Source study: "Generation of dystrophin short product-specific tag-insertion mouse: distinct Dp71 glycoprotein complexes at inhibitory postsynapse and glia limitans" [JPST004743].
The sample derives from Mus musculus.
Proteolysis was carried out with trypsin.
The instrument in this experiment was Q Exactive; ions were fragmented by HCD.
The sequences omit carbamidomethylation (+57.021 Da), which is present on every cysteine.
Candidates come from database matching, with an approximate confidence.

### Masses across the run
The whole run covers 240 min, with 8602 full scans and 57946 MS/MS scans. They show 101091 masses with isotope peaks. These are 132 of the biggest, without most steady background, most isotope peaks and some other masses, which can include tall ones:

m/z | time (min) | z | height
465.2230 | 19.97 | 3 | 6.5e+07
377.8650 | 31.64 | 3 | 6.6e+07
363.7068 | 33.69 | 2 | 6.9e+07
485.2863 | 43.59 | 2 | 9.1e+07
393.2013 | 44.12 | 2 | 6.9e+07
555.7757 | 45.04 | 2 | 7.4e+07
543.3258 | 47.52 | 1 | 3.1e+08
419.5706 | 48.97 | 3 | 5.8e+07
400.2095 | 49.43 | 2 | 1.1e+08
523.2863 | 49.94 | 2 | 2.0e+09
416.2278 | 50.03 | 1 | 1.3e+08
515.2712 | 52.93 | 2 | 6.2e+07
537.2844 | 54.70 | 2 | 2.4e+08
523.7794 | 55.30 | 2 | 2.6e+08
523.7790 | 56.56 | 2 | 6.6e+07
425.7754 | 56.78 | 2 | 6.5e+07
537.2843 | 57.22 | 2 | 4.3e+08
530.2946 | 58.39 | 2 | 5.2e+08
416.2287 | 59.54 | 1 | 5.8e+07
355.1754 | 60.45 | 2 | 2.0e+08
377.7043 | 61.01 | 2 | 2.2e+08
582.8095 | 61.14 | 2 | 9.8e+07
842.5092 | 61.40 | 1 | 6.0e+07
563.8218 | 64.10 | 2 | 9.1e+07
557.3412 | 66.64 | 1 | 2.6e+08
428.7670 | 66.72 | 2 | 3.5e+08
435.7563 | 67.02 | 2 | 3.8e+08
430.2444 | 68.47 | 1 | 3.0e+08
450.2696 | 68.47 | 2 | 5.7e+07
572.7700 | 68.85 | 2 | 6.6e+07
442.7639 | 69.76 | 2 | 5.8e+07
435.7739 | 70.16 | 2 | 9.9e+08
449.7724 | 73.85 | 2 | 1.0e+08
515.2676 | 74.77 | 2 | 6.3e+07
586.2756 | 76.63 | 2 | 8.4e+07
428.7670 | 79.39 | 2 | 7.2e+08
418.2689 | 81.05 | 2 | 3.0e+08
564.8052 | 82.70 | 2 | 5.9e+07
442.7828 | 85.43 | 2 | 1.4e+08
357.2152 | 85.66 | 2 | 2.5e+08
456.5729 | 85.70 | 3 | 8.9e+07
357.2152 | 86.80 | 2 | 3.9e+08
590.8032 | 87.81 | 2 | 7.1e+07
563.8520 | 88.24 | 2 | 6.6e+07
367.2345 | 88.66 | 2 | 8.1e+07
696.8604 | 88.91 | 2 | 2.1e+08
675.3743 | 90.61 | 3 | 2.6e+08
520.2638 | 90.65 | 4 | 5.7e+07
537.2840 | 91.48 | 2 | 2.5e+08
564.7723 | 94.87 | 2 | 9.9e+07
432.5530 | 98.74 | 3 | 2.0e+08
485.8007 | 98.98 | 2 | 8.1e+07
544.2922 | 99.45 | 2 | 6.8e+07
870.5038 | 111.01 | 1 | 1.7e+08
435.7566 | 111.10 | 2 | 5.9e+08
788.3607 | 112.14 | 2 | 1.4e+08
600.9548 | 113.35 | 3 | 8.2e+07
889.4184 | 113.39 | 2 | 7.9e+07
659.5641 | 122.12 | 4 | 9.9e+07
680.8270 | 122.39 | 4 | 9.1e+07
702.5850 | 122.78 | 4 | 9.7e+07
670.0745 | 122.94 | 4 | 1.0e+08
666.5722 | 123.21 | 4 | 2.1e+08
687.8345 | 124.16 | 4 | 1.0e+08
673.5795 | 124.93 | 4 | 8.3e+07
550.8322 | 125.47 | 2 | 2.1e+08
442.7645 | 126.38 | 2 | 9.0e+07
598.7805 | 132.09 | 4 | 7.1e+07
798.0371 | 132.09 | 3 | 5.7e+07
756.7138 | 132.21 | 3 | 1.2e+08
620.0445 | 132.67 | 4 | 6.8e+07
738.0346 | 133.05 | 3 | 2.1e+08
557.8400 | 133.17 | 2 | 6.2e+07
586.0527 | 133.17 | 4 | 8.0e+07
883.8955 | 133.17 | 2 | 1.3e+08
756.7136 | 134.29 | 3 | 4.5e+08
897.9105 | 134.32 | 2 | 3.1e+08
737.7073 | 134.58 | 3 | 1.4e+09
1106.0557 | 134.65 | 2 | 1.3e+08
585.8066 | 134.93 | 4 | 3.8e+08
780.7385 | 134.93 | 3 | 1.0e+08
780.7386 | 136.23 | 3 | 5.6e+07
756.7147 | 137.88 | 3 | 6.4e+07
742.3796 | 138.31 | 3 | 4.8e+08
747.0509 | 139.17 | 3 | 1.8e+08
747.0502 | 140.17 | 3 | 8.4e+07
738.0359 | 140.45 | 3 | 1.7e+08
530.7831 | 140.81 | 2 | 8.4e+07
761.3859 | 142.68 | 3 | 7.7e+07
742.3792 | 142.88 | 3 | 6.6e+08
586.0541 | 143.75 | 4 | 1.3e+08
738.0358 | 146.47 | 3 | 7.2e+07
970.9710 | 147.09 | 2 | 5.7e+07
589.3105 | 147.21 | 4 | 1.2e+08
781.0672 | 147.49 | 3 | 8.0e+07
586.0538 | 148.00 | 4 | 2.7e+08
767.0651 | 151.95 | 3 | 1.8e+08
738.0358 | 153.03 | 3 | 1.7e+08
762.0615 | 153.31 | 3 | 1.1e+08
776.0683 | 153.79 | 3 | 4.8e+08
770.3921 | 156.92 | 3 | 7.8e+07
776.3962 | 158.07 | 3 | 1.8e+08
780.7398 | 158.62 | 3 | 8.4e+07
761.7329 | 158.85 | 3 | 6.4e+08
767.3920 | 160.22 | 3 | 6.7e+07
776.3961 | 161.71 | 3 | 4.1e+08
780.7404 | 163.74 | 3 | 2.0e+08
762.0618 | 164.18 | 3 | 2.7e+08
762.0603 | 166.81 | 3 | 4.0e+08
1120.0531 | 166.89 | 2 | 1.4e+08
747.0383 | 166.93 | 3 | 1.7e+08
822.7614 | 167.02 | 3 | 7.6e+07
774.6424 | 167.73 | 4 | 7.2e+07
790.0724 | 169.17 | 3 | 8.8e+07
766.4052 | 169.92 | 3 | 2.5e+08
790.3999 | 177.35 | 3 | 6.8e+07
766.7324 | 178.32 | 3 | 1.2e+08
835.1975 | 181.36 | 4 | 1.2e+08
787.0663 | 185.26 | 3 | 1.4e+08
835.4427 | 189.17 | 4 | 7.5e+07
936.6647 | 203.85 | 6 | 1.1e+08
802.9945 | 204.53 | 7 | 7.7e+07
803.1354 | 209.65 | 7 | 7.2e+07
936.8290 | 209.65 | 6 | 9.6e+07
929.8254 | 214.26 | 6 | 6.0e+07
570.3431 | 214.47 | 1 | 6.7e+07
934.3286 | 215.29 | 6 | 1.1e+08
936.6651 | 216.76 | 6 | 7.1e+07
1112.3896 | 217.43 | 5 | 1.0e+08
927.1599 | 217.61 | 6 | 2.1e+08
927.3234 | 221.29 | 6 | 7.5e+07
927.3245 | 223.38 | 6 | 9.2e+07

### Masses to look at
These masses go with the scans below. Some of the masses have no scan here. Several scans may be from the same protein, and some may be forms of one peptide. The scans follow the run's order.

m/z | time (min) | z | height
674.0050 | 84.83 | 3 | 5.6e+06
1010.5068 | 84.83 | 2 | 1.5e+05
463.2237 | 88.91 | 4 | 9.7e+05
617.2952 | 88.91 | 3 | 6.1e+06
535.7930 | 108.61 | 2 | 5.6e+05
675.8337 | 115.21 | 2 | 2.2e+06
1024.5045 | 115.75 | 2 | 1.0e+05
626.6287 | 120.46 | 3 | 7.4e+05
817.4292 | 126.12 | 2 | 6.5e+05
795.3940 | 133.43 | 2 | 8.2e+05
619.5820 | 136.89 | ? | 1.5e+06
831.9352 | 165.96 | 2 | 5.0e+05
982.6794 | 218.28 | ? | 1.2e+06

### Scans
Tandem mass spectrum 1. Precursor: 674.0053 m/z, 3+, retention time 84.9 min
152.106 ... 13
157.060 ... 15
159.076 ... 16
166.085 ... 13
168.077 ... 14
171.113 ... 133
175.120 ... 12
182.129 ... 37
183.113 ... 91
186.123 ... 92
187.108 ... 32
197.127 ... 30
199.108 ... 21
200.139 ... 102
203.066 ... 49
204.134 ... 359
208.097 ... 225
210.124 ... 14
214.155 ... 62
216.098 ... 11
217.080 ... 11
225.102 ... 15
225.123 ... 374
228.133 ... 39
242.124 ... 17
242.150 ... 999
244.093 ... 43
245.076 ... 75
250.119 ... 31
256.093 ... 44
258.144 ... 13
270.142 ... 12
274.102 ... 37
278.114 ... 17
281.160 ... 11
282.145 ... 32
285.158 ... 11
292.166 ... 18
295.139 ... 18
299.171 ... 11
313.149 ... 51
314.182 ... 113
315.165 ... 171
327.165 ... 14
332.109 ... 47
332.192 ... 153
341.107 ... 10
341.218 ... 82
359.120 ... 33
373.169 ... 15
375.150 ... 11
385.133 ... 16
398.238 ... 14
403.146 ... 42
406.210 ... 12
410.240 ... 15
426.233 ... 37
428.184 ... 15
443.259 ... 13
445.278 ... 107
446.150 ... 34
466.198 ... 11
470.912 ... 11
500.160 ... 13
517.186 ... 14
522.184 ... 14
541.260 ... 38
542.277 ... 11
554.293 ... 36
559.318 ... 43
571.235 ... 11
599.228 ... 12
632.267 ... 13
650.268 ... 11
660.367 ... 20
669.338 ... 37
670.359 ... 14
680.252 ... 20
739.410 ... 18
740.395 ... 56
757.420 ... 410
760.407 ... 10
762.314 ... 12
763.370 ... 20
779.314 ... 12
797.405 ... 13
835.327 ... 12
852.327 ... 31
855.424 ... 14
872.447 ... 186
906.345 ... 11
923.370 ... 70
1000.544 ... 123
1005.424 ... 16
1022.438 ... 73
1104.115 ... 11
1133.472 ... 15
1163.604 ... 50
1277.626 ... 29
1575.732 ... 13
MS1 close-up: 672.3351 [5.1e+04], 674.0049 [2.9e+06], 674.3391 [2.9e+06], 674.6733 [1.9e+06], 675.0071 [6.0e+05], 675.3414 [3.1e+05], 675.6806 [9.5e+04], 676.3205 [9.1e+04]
Interpreted peaks: y2 = 204.134, y3 = 332.192, y4 = 445.278, y5 = 559.318, y6 = 660.367, y7 = 757.420, y8 = 872.447, y9 = 1000.544, y10 = 1163.604, b2 = 242.150, b3 = 341.218, b14 = 1575.732, y2-H2O = 186.123, y2-NH3 = 187.108, y3-H2O = 314.182, y3-NH3 = 315.165, y7-H2O = 739.410, y7-NH3 = 740.395, y8-NH3 = 855.424, b2-NH3 = 225.123, a2 = 214.155, internal-AS = 159.076, internal-VA = 171.113, internal-PT = 199.108, internal-QV-CO = 200.139, internal-SD = 203.066, internal-TN = 216.098, internal-DE-CO = 217.080, internal-QV = 228.133, internal-EN = 244.093, internal-DE = 245.076, internal-NY-CO = 250.119, internal-ASD-H2O = 256.093, internal-VAS = 258.144, internal-ASD = 274.102, internal-NY = 278.114, internal-YK = 292.166, internal-PTN-H2O = 295.139, internal-QVA = 299.171, internal-PTN = 313.149, internal-SDE = 332.109, internal-DEN-H2O = 341.107, internal-DEN = 359.120, internal-VASD = 373.169, internal-ASDE = 403.146, internal-NYK = 406.210, internal-PTNL = 426.233, internal-SDEN = 446.150, internal-DENY = 522.184, internal-PTNLQ = 554.293
Top hit: LQVASDENYKDPTNLQGK
Assignment confidence: 0.99
Lower-ranked matches: n/a
From: Spectrin alpha chain, non-erythrocytic 1 (Sptan1, P16546)

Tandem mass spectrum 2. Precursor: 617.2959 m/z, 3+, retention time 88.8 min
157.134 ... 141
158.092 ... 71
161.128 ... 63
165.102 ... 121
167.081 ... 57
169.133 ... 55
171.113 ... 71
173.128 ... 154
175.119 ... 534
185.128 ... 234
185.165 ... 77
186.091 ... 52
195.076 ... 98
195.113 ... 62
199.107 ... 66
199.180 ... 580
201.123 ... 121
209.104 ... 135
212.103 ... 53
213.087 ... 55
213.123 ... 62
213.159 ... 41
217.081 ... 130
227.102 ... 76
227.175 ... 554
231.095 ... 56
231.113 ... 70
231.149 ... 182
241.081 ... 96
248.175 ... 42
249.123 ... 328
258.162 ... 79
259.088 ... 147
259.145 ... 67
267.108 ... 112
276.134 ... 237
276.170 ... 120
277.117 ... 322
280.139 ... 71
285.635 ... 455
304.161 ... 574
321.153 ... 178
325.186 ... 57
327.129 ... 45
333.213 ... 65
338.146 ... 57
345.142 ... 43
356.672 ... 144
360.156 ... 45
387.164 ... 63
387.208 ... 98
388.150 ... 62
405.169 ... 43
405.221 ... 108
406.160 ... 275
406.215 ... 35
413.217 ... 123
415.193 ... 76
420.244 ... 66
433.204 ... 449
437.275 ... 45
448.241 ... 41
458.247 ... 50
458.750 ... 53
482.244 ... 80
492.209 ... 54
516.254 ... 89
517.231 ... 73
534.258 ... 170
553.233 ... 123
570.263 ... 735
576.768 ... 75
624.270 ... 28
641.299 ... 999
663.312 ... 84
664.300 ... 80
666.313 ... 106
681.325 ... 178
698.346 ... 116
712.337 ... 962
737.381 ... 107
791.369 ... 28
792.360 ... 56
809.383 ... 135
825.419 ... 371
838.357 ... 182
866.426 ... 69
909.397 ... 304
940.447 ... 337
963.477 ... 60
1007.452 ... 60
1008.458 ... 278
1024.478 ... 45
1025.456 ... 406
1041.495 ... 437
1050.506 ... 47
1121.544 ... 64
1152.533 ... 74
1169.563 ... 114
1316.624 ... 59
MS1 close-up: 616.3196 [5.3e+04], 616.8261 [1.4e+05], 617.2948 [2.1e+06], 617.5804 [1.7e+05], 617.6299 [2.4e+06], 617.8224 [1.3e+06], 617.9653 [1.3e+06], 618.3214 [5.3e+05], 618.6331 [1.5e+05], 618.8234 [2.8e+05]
Interpreted peaks: y1 = 175.119, y2 = 304.161, y3 = 433.204, y4 = 570.263, y4(2+) = 285.635, y5 = 641.299, y5(2+) = 321.153, y6 = 712.337, y6(2+) = 356.672, y7 = 825.419, y7(2+) = 413.217, y8 = 940.447, y9 = 1041.495, y10 = 1169.563, y11 = 1316.624, b2 = 276.170, b4 = 534.258, b5 = 681.325, b6 = 809.383, b8 = 1025.456, y1-NH3 = 158.092, y3-H2O = 415.193, y4-NH3 = 553.233, y5-NH3 = 624.270, y9-NH3 = 1024.478, y10-NH3 = 1152.533, y10-NH3(2+) = 576.768, b2-H2O = 258.162, b2-NH3 = 259.145, b4-NH3 = 517.231, b5-H2O = 663.312, b5-NH3 = 664.300, b6-H2O = 791.369, b6-NH3 = 792.360, b8-H2O = 1007.452, a2 = 248.175, internal-LA-CO = 157.134, internal-LA = 185.128, internal-AH = 209.104, internal-TD = 217.081, internal-FE-CO = 249.123, internal-HE = 267.108, internal-FQ = 276.134, internal-FE = 277.117, internal-AAH = 280.139, internal-QTD-H2O = 327.129, internal-AHE = 338.146, internal-QTD = 345.142, internal-FEE-H2O = 388.150, internal-FEE = 406.160, internal-FQTD = 492.209
Top hit: KFEEFQTDLAAHEER
Assignment confidence: 0.99
Lower-ranked matches: n/a
From: Spectrin alpha chain, non-erythrocytic 1 (Sptan1, P16546)
Probable second peptide in the scan: ILVAGDSMDSVK/2 at m/z 617.82, with b2 = 227.175, y3 = 333.213, y4 = 448.241, y6 = 666.313, y8 = 838.357, y9 = 909.397, y11 = 1121.544

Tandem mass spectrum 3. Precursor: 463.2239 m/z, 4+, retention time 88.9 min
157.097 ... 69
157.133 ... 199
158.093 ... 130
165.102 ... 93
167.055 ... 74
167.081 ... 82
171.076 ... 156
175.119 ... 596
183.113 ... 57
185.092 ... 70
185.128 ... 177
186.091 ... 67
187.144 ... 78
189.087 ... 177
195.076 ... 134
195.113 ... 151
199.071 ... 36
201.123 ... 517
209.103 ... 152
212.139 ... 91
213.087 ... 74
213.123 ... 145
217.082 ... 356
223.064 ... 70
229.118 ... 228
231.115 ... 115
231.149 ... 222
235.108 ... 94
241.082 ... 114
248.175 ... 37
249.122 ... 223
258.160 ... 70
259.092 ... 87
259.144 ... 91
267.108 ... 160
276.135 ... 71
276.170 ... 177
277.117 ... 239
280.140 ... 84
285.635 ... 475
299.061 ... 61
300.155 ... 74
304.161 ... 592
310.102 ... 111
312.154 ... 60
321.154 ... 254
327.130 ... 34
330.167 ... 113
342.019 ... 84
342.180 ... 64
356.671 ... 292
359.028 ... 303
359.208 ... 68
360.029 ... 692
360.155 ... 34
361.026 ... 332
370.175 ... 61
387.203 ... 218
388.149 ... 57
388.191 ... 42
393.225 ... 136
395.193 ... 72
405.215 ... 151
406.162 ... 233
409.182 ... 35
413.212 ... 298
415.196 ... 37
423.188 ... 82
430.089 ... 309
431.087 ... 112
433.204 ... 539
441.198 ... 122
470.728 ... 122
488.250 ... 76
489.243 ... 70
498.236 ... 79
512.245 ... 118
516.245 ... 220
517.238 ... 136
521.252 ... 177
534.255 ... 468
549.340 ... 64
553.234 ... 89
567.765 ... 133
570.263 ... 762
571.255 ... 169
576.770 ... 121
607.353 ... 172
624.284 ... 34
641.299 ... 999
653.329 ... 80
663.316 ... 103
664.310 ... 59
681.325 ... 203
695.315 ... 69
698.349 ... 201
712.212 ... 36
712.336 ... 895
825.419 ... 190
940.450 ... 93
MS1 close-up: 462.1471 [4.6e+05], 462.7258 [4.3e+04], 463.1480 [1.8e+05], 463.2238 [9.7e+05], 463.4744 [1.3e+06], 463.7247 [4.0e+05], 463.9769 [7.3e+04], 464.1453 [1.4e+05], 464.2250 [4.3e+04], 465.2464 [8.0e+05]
The same neutral mass as scan 2, in a different charge state and at about the same time. Shared peaks include that scan's y4(2+), y5, y5(2+), y6, y6(2+), y7, y7(2+) and y8.
Interpreted peaks: y1 = 175.119, y2 = 304.161, y3 = 433.204, y4 = 570.263, y4(2+) = 285.635, y5 = 641.299, y5(2+) = 321.154, y6 = 712.336, y6(2+) = 356.671, y7 = 825.419, y7(2+) = 413.212, y8 = 940.450, y8(2+) = 470.728, y9(2+) = 521.252, b2 = 276.170, b3 = 405.215, b4 = 534.255, b5 = 681.325, b13(3+) = 516.245, y1-NH3 = 158.093, y3-H2O = 415.196, y4-NH3 = 553.234, y6-NH3 = 695.315, y9-H2O(2+) = 512.245, y10-NH3(2+) = 576.770, b2-H2O = 258.160, b2-NH3 = 259.144, b3-H2O = 387.203, b5-H2O = 663.316, a2 = 248.175, a5 = 653.329, internal-LA-CO = 157.133, internal-LA = 185.128, internal-TD-CO = 189.087, internal-TD-H2O = 199.071, internal-DL-CO = 201.123, internal-AH = 209.103, internal-TD = 217.082, internal-DL = 229.118, internal-EE-H2O = 241.082, internal-FE-CO = 249.122, internal-EE = 259.092, internal-HE = 267.108, internal-FQ = 276.135, internal-FE = 277.117, internal-AAH = 280.140, internal-DLA = 300.155, internal-TDL-H2O = 312.154, internal-TDL = 330.167, internal-FEE-H2O = 388.149, internal-LAAH = 393.225, internal-FEE = 406.162, internal-AAHE = 409.182
Top hit: KFEEFQTDLAAHEER
Assignment confidence: 0.99
Lower-ranked matches: n/a
From: Spectrin alpha chain, non-erythrocytic 1 (Sptan1, P16546)

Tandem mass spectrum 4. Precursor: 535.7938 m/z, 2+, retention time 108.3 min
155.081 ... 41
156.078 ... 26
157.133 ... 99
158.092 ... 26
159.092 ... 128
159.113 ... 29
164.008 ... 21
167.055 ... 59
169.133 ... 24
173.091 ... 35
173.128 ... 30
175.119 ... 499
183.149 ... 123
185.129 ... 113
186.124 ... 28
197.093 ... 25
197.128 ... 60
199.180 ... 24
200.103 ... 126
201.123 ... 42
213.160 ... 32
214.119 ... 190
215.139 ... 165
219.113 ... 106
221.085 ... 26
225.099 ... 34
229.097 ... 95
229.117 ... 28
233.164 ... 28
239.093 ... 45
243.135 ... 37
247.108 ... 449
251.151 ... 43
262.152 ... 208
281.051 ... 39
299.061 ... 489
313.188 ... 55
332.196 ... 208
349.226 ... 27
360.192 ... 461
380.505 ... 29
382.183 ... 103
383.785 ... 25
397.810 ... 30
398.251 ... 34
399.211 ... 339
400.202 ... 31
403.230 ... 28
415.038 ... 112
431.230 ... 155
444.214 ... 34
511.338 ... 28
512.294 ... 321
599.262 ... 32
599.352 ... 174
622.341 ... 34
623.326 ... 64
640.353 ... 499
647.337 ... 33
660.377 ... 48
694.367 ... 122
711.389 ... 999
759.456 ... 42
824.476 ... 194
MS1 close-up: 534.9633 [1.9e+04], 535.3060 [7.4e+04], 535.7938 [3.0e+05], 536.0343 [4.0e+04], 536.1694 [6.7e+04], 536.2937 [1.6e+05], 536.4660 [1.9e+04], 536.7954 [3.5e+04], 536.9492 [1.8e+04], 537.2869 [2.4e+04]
Interpreted peaks: y1 = 175.119, y2 = 262.152, y3 = 399.211, y4 = 512.294, y5 = 640.353, y6 = 711.389, y7 = 824.476, b2 = 247.108, b3 = 360.192, b4 = 431.230, y1-NH3 = 158.092, y3-NH3 = 382.183, y5-H2O = 622.341, y5-NH3 = 623.326, y6-NH3 = 694.367, b2-H2O = 229.097, a2 = 219.113, a3 = 332.196, internal-LA-CO = 157.133, internal-LA = 185.129, internal-AQ = 200.103, internal-HS = 225.099, internal-IH = 251.151, internal-LAQ = 313.188
Top hit: (fo)-AFLAQIHSR
Assignment confidence: 0.90
Lower-ranked matches: n/a
From: Dystrobrevin alpha (Dtna, Q9D2N4)

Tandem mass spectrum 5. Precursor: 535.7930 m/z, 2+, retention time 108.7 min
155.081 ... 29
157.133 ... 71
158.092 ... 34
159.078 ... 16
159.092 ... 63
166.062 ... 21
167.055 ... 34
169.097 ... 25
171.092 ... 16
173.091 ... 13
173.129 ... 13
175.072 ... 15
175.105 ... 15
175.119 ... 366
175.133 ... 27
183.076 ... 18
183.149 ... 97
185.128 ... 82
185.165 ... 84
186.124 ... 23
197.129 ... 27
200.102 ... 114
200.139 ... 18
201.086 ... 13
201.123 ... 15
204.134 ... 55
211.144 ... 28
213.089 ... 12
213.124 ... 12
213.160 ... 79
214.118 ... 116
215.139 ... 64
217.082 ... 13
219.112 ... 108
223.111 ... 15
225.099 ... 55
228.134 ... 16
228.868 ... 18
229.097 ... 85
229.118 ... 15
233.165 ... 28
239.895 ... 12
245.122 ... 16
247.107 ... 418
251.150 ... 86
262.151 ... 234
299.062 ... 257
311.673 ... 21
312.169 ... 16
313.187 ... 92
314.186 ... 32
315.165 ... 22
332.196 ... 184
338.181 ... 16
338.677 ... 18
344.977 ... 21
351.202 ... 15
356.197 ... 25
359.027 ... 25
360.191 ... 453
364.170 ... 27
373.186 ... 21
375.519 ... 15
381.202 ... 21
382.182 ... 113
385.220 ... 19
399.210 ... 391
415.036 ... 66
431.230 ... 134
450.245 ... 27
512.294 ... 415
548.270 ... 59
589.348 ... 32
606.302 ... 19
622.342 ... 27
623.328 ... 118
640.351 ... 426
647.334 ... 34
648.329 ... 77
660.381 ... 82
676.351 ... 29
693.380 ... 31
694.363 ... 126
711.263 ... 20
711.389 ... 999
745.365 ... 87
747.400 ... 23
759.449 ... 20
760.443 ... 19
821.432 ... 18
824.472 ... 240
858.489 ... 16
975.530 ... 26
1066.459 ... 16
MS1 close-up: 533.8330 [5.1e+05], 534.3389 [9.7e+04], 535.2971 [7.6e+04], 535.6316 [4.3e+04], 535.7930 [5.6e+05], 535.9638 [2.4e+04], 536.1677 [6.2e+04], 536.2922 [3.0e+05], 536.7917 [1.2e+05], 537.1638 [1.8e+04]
The same precursor as scan 4 and at about the same time. Shared peaks include that scan's b4, y1, y2, y3, y4, y5, y6 and y7.
Interpreted peaks: y1 = 175.119, y2 = 262.151, y3 = 399.210, y4 = 512.294, y5 = 640.351, y6 = 711.389, y6(2+) = 356.197, y7 = 824.472, b2 = 247.107, b3 = 360.191, b4 = 431.230, y1-NH3 = 158.092, y2-NH3 = 245.122, y3-H2O = 381.202, y3-NH3 = 382.182, y5-H2O = 622.342, y5-NH3 = 623.328, y5-H2O(2+) = 311.673, y5-NH3(2+) = 312.169, y6-H2O = 693.380, y6-NH3 = 694.363, b2-H2O = 229.097, a2 = 219.112, a3 = 332.196, internal-LA-CO = 157.133, internal-LA = 185.128, internal-AQ = 200.102, internal-HS = 225.099, internal-IH = 251.150, internal-LAQ = 313.187, internal-IHS = 338.181, internal-AQIH = 450.245
Top hit: (fo)-AFLAQIHSR
Assignment confidence: 0.90
Lower-ranked matches: n/a
From: Dystrobrevin alpha (Dtna, Q9D2N4)

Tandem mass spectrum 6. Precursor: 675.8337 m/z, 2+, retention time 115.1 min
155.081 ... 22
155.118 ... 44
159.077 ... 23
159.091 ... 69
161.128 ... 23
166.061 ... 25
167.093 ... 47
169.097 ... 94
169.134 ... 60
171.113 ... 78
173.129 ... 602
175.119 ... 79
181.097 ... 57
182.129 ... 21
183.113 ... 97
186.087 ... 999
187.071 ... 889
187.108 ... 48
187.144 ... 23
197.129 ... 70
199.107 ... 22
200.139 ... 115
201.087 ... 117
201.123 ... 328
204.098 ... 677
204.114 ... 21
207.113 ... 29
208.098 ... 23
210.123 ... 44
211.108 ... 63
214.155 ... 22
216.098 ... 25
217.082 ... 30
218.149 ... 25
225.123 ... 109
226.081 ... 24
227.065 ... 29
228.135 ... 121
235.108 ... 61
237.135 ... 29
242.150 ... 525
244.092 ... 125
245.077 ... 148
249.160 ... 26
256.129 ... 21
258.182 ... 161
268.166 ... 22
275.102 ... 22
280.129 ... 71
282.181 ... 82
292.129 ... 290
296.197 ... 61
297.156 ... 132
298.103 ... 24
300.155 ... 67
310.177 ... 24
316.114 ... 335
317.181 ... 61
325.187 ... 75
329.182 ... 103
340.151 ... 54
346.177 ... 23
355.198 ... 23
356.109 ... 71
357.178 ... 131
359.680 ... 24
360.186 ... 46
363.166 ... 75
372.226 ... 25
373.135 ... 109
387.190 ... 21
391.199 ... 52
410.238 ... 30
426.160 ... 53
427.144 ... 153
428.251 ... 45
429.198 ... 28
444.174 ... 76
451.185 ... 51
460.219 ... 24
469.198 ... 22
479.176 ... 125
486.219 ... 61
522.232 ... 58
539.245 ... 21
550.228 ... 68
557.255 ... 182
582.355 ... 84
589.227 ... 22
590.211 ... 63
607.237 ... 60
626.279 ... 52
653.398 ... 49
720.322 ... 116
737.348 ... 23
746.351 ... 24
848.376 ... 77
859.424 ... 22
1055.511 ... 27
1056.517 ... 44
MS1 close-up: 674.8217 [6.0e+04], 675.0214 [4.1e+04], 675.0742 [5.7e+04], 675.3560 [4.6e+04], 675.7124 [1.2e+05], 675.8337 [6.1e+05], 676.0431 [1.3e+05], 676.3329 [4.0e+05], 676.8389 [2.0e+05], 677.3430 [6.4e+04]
Interpreted peaks: y2 = 204.098, y3 = 317.181, b2 = 242.150, b3 = 357.178, b4 = 486.219, b5 = 557.255, b6 = 720.322, b7 = 848.376, y2-H2O = 186.087, y2-NH3 = 187.071, y3-NH3 = 300.155, y4-NH3 = 387.190, b2-NH3 = 225.123, b3-NH3 = 340.151, b4-NH3 = 469.198, b5-H2O = 539.245, a2 = 214.155, a3 = 329.182, internal-DEA-H2O = 298.103, internal-DEA = 316.114, internal-AYQ = 363.166, internal-QDE = 373.135, internal-YQV = 391.199, internal-QVSL = 428.251, internal-QDEA = 444.174, internal-DEAY = 479.176
Top hit: LQDEAYQVSLQG
Assignment confidence: 0.99
Lower-ranked matches: n/a
From: Dystrobrevin alpha (Dtna, Q9D2N4)

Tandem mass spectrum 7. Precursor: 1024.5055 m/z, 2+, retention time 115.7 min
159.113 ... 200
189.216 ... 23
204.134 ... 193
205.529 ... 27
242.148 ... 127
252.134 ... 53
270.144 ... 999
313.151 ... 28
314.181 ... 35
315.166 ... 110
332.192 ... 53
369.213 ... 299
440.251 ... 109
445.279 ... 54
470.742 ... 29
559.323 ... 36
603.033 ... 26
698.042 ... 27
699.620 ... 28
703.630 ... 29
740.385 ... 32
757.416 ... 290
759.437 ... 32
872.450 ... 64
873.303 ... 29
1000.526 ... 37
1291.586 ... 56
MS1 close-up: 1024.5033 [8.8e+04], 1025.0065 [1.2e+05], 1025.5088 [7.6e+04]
Against scan 1, the neutral mass is about 28.00 Da heavier. Recurring here: that scan's y2, y3, y4, y5, y7, y8 and y9. Moved by the same mass: scan 1's b2 to 270.144, b3 to 369.213.
Interpreted peaks: y2 = 204.134, y3 = 332.192, y4 = 445.279, y5 = 559.323, y7 = 757.416, y8 = 872.450, y9 = 1000.526, b2 = 270.144, b3 = 369.213, b4 = 440.251, b11 = 1291.586, y3-H2O = 314.181, y3-NH3 = 315.166, y7-NH3 = 740.385, b2-H2O = 252.134, a2 = 242.148, internal-PTN = 313.151
Top hit: (fo)-LQVASDENYKDPTNLQGK
Assignment confidence: 0.85
Lower-ranked matches: n/a
From: Spectrin alpha chain, non-erythrocytic 1 (Sptan1, P16546)

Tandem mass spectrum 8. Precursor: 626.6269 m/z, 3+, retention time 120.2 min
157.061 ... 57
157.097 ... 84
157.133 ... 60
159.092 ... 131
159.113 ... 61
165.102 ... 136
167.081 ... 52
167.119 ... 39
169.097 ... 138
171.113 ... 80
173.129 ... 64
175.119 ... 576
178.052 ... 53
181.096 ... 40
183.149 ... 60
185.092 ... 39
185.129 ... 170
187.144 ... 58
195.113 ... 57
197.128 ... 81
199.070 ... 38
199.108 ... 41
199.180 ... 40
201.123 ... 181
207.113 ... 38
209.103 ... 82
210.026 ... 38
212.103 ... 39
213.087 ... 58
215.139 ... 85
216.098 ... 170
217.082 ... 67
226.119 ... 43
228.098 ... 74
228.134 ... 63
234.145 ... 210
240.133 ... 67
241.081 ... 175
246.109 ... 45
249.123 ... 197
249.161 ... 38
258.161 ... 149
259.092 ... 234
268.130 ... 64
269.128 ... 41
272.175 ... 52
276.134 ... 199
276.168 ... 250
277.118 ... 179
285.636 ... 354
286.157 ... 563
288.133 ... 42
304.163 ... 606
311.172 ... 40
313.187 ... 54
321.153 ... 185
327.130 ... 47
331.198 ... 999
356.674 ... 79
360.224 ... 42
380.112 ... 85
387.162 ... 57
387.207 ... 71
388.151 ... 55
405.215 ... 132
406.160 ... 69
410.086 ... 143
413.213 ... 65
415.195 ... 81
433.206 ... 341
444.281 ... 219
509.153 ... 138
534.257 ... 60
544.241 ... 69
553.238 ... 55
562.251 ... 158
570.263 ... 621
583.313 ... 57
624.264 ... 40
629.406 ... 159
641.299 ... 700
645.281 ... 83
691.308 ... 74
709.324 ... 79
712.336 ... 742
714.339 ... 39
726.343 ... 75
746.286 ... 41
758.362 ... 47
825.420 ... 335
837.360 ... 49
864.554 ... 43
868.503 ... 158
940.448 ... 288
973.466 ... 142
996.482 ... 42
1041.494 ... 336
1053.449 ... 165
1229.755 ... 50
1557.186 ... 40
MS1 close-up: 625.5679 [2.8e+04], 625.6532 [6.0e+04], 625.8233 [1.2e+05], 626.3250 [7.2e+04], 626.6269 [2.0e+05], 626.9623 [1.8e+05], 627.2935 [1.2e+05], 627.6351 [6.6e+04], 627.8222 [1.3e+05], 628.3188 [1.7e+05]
Relative to scan 3, this peptide measures about 27.99 Da heavier. The peaks in common include scan 3's y4(2+), y5, y5(2+), y6, y6(2+), y7, y7(2+) and y8. Shifted by that mass: that scan's b2 to 304.163, b3 to 433.206, b4 to 562.251, b5 to 709.324.
Interpreted peaks: y1 = 175.119, y4 = 570.263, y4(2+) = 285.636, y5 = 641.299, y5(2+) = 321.153, y6 = 712.336, y6(2+) = 356.674, y7 = 825.420, y7(2+) = 413.213, y8 = 940.448, y9 = 1041.494, b1 = 157.097, b2 = 304.163, b3 = 433.206, b4 = 562.251, b5 = 709.324, b8 = 1053.449, y4-NH3 = 553.238, y4-NH3(2+) = 277.118, b2-H2O = 286.157, b3-H2O = 415.195, b4-H2O = 544.241, b5-H2O = 691.308, b12-H2O(2+) = 714.339, a2 = 276.168, a3 = 405.215, a4 = 534.257, internal-LA-CO = 157.133, internal-LA = 185.129, internal-TD-H2O = 199.070, internal-AH = 209.103, internal-TD = 217.082, internal-EE-H2O = 241.081, internal-EE = 259.092, internal-FQ = 276.134, internal-FEE-H2O = 388.151, internal-FEE = 406.160
Top hit: (fo)-KFEEFQTDLAAHEER
Assignment confidence: 0.70
Lower-ranked matches: n/a
From: Spectrin alpha chain, non-erythrocytic 1 (Sptan1, P16546), if the peptide is right

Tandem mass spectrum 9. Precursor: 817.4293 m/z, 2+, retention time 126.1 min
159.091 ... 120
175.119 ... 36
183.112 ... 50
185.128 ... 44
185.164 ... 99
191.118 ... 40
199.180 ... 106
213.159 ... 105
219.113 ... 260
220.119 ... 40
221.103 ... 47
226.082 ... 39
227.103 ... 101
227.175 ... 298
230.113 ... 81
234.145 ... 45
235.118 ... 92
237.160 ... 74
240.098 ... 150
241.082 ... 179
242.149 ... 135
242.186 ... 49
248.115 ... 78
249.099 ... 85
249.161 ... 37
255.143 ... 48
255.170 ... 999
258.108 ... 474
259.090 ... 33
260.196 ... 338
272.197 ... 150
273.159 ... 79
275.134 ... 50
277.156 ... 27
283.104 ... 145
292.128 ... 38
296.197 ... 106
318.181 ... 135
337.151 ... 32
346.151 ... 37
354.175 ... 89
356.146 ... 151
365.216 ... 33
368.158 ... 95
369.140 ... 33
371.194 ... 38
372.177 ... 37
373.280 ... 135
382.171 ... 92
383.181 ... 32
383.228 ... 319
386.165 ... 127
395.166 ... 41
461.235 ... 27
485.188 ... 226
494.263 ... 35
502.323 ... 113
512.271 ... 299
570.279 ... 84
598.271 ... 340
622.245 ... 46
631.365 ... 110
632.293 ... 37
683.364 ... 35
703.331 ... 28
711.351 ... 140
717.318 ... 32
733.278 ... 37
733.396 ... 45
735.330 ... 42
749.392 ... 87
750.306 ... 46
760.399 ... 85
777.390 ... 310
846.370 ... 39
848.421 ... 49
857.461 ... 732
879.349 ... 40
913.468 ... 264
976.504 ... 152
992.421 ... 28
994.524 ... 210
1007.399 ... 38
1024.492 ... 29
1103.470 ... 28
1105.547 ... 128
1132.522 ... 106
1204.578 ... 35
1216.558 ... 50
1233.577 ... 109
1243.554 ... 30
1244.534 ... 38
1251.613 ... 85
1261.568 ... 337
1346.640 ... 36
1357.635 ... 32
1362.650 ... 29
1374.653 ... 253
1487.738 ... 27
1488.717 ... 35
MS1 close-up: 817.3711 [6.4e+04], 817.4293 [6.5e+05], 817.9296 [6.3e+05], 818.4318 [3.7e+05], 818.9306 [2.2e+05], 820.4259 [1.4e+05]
Interpreted peaks: y2 = 260.196, y3 = 373.280, y4 = 502.323, y5 = 631.365, y7 = 857.461, y8 = 994.524, y10 = 1251.613, b2 = 255.170, b3 = 383.228, b4 = 512.271, b6 = 777.390, b9 = 1132.522, b10 = 1261.568, b11 = 1374.653, b12 = 1487.738, y2-H2O = 242.186, y8-H2O = 976.504, y9-NH3 = 1105.547, y11-NH3 = 1362.650, b2-H2O = 237.160, b3-H2O = 365.216, b4-H2O = 494.263, b10-H2O = 1243.554, b10-NH3 = 1244.534, b11-NH3 = 1357.635, a2 = 227.175, a6 = 749.392, a10 = 1233.577, internal-PE = 227.103, internal-QE-CO = 230.113, internal-HP = 235.118, internal-QE-H2O = 240.098, internal-EE-H2O = 241.082, internal-IQ = 242.149, internal-QE = 258.108, internal-EE = 259.090, internal-PEE = 356.146, internal-QEQ-H2O = 368.158, internal-IQE = 371.194, internal-EEL = 372.177, internal-QEQ = 386.165, internal-EQH = 395.166, internal-PEEE = 485.188, internal-PEEEL = 598.271, internal-PEEELI = 711.351
Top hit: (fo)-LIQEQHPEEELIK
Assignment confidence: 0.85
Lower-ranked matches: n/a
From: Spectrin alpha chain, non-erythrocytic 1 (Sptan1, P16546)

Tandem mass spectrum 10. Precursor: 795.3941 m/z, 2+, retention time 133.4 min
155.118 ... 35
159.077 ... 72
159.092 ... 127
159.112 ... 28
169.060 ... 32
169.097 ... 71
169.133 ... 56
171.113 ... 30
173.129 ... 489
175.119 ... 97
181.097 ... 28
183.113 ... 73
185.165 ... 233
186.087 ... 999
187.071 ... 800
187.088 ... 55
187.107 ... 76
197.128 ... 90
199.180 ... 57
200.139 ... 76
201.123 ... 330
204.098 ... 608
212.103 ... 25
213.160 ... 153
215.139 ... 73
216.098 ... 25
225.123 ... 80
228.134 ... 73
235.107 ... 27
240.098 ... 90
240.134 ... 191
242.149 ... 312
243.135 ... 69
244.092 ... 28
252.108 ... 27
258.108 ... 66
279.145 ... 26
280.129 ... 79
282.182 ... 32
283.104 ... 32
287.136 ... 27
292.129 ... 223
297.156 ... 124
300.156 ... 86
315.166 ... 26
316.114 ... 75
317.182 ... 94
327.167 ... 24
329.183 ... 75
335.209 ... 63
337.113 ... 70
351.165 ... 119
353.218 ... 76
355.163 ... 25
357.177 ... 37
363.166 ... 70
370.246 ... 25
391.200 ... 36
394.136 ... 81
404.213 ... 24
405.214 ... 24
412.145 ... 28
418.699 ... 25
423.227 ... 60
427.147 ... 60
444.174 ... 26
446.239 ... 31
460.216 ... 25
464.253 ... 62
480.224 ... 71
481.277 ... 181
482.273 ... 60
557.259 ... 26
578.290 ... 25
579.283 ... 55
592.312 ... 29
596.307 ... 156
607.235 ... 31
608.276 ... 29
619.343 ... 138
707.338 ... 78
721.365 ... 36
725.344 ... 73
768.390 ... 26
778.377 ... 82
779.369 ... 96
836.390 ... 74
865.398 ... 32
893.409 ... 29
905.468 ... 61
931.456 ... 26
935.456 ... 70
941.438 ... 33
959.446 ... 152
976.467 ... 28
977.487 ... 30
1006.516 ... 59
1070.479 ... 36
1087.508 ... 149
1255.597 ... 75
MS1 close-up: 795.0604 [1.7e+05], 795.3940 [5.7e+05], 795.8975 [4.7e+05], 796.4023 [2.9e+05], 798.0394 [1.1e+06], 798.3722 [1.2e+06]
Relative to scan 6, this peptide measures about 239.12 Da heavier. Recurring here: scan 6's y2 and y3. Moved by the same mass: that scan's b2 to 481.277 (b4 here), b3 to 596.307 (b5 here), b4 to 725.344 (b6 here), b6 to 959.446 (b8 here), b7 to 1087.508 (b9 here).
Interpreted peaks: y2 = 204.098, y3 = 317.182, y4 = 404.213, b2 = 240.134, b3 = 353.218, b4 = 481.277, b5 = 596.307, b6 = 725.344, b8 = 959.446, b8(2+) = 480.224, b9 = 1087.508, y2-H2O = 186.087, y2-NH3 = 187.071, y3-NH3 = 300.156, y9-H2O = 976.467, b3-H2O = 335.209, b4-NH3 = 464.253, b5-H2O = 578.290, b5-NH3 = 579.283, b6-H2O = 707.338, b7-H2O = 778.377, b8-H2O = 941.438, b9-NH3 = 1070.479, b11-H2O = 1255.597, a8 = 931.456, internal-QVS-H2O = 297.156, internal-QVS = 315.166, internal-DEA = 316.114, internal-SLQ = 329.183, internal-LQD = 357.177, internal-AYQ = 363.166, internal-KLQ = 370.246, internal-YQV = 391.200, internal-QDEA = 444.174, y2-H2O iso1 = 187.088
Top hit: (pyro)-QKLQDEAYQVSLQG
Assignment confidence: 0.99
Lower-ranked matches: n/a
From: Dystrobrevin alpha (Dtna, Q9D2N4)

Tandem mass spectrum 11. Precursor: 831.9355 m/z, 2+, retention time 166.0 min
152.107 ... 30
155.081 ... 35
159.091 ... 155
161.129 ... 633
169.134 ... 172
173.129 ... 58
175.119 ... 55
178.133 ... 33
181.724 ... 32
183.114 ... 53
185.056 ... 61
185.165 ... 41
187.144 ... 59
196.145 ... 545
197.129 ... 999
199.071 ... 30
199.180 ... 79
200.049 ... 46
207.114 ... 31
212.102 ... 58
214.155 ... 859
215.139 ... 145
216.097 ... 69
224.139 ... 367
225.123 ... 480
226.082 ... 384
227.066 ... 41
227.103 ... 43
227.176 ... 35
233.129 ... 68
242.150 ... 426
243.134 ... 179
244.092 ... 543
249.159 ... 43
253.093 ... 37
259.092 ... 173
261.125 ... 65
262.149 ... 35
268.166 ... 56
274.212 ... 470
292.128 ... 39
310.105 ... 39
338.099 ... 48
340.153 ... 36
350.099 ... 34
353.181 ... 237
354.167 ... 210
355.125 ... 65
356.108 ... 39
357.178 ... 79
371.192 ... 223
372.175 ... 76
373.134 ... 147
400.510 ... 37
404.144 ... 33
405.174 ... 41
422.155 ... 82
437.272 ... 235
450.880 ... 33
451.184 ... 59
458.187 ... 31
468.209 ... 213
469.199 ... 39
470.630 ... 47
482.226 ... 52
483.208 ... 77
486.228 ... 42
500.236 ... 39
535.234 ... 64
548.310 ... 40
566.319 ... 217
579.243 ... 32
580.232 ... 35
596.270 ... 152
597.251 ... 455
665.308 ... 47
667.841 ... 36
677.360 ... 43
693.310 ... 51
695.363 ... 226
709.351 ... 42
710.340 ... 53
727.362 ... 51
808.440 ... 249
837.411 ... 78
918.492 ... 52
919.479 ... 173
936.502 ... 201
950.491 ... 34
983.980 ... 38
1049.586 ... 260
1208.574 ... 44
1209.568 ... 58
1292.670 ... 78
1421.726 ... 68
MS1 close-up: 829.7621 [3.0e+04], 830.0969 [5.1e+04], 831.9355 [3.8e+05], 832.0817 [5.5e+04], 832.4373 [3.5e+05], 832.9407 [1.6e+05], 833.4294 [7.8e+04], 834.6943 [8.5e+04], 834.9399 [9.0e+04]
Interpreted peaks: no ion series assigned
Top hit: none found

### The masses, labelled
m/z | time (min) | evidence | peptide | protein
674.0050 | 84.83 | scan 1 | LQVASDENYKDPTNLQGK | Sptan1
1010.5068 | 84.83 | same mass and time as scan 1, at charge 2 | LQVASDENYKDPTNLQGK | Sptan1
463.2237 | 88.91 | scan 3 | KFEEFQTDLAAHEER | Sptan1
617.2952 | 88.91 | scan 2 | KFEEFQTDLAAHEER | Sptan1
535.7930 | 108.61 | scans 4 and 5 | (fo)-AFLAQIHSR | Dtna
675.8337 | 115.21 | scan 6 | LQDEAYQVSLQG | Dtna
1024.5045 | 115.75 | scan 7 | (fo)-LQVASDENYKDPTNLQGK | Sptan1
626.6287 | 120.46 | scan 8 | (fo)-KFEEFQTDLAAHEER (uncertain) | Sptan1, if the peptide is right
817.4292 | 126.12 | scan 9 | (fo)-LIQEQHPEEELIK | Sptan1
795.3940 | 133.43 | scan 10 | (pyro)-QKLQDEAYQVSLQG | Dtna
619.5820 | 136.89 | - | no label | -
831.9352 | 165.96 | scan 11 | no label | -
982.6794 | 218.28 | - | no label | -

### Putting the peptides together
- Scans 1, 2, 3, 7 and 9: 3 peptides of Spectrin alpha chain, non-erythrocytic 1 (Sptan1, P16546). These scans cover residues 64-81, 190-204 and 215-227 of its 2472 residues. Scan 8 may belong here too.
- Scans 4, 5, 6 and 10: 3 peptides of Dystrobrevin alpha (Dtna, Q9D2N4). These scans cover residues 672-680 and 733-746 of its 746 residues.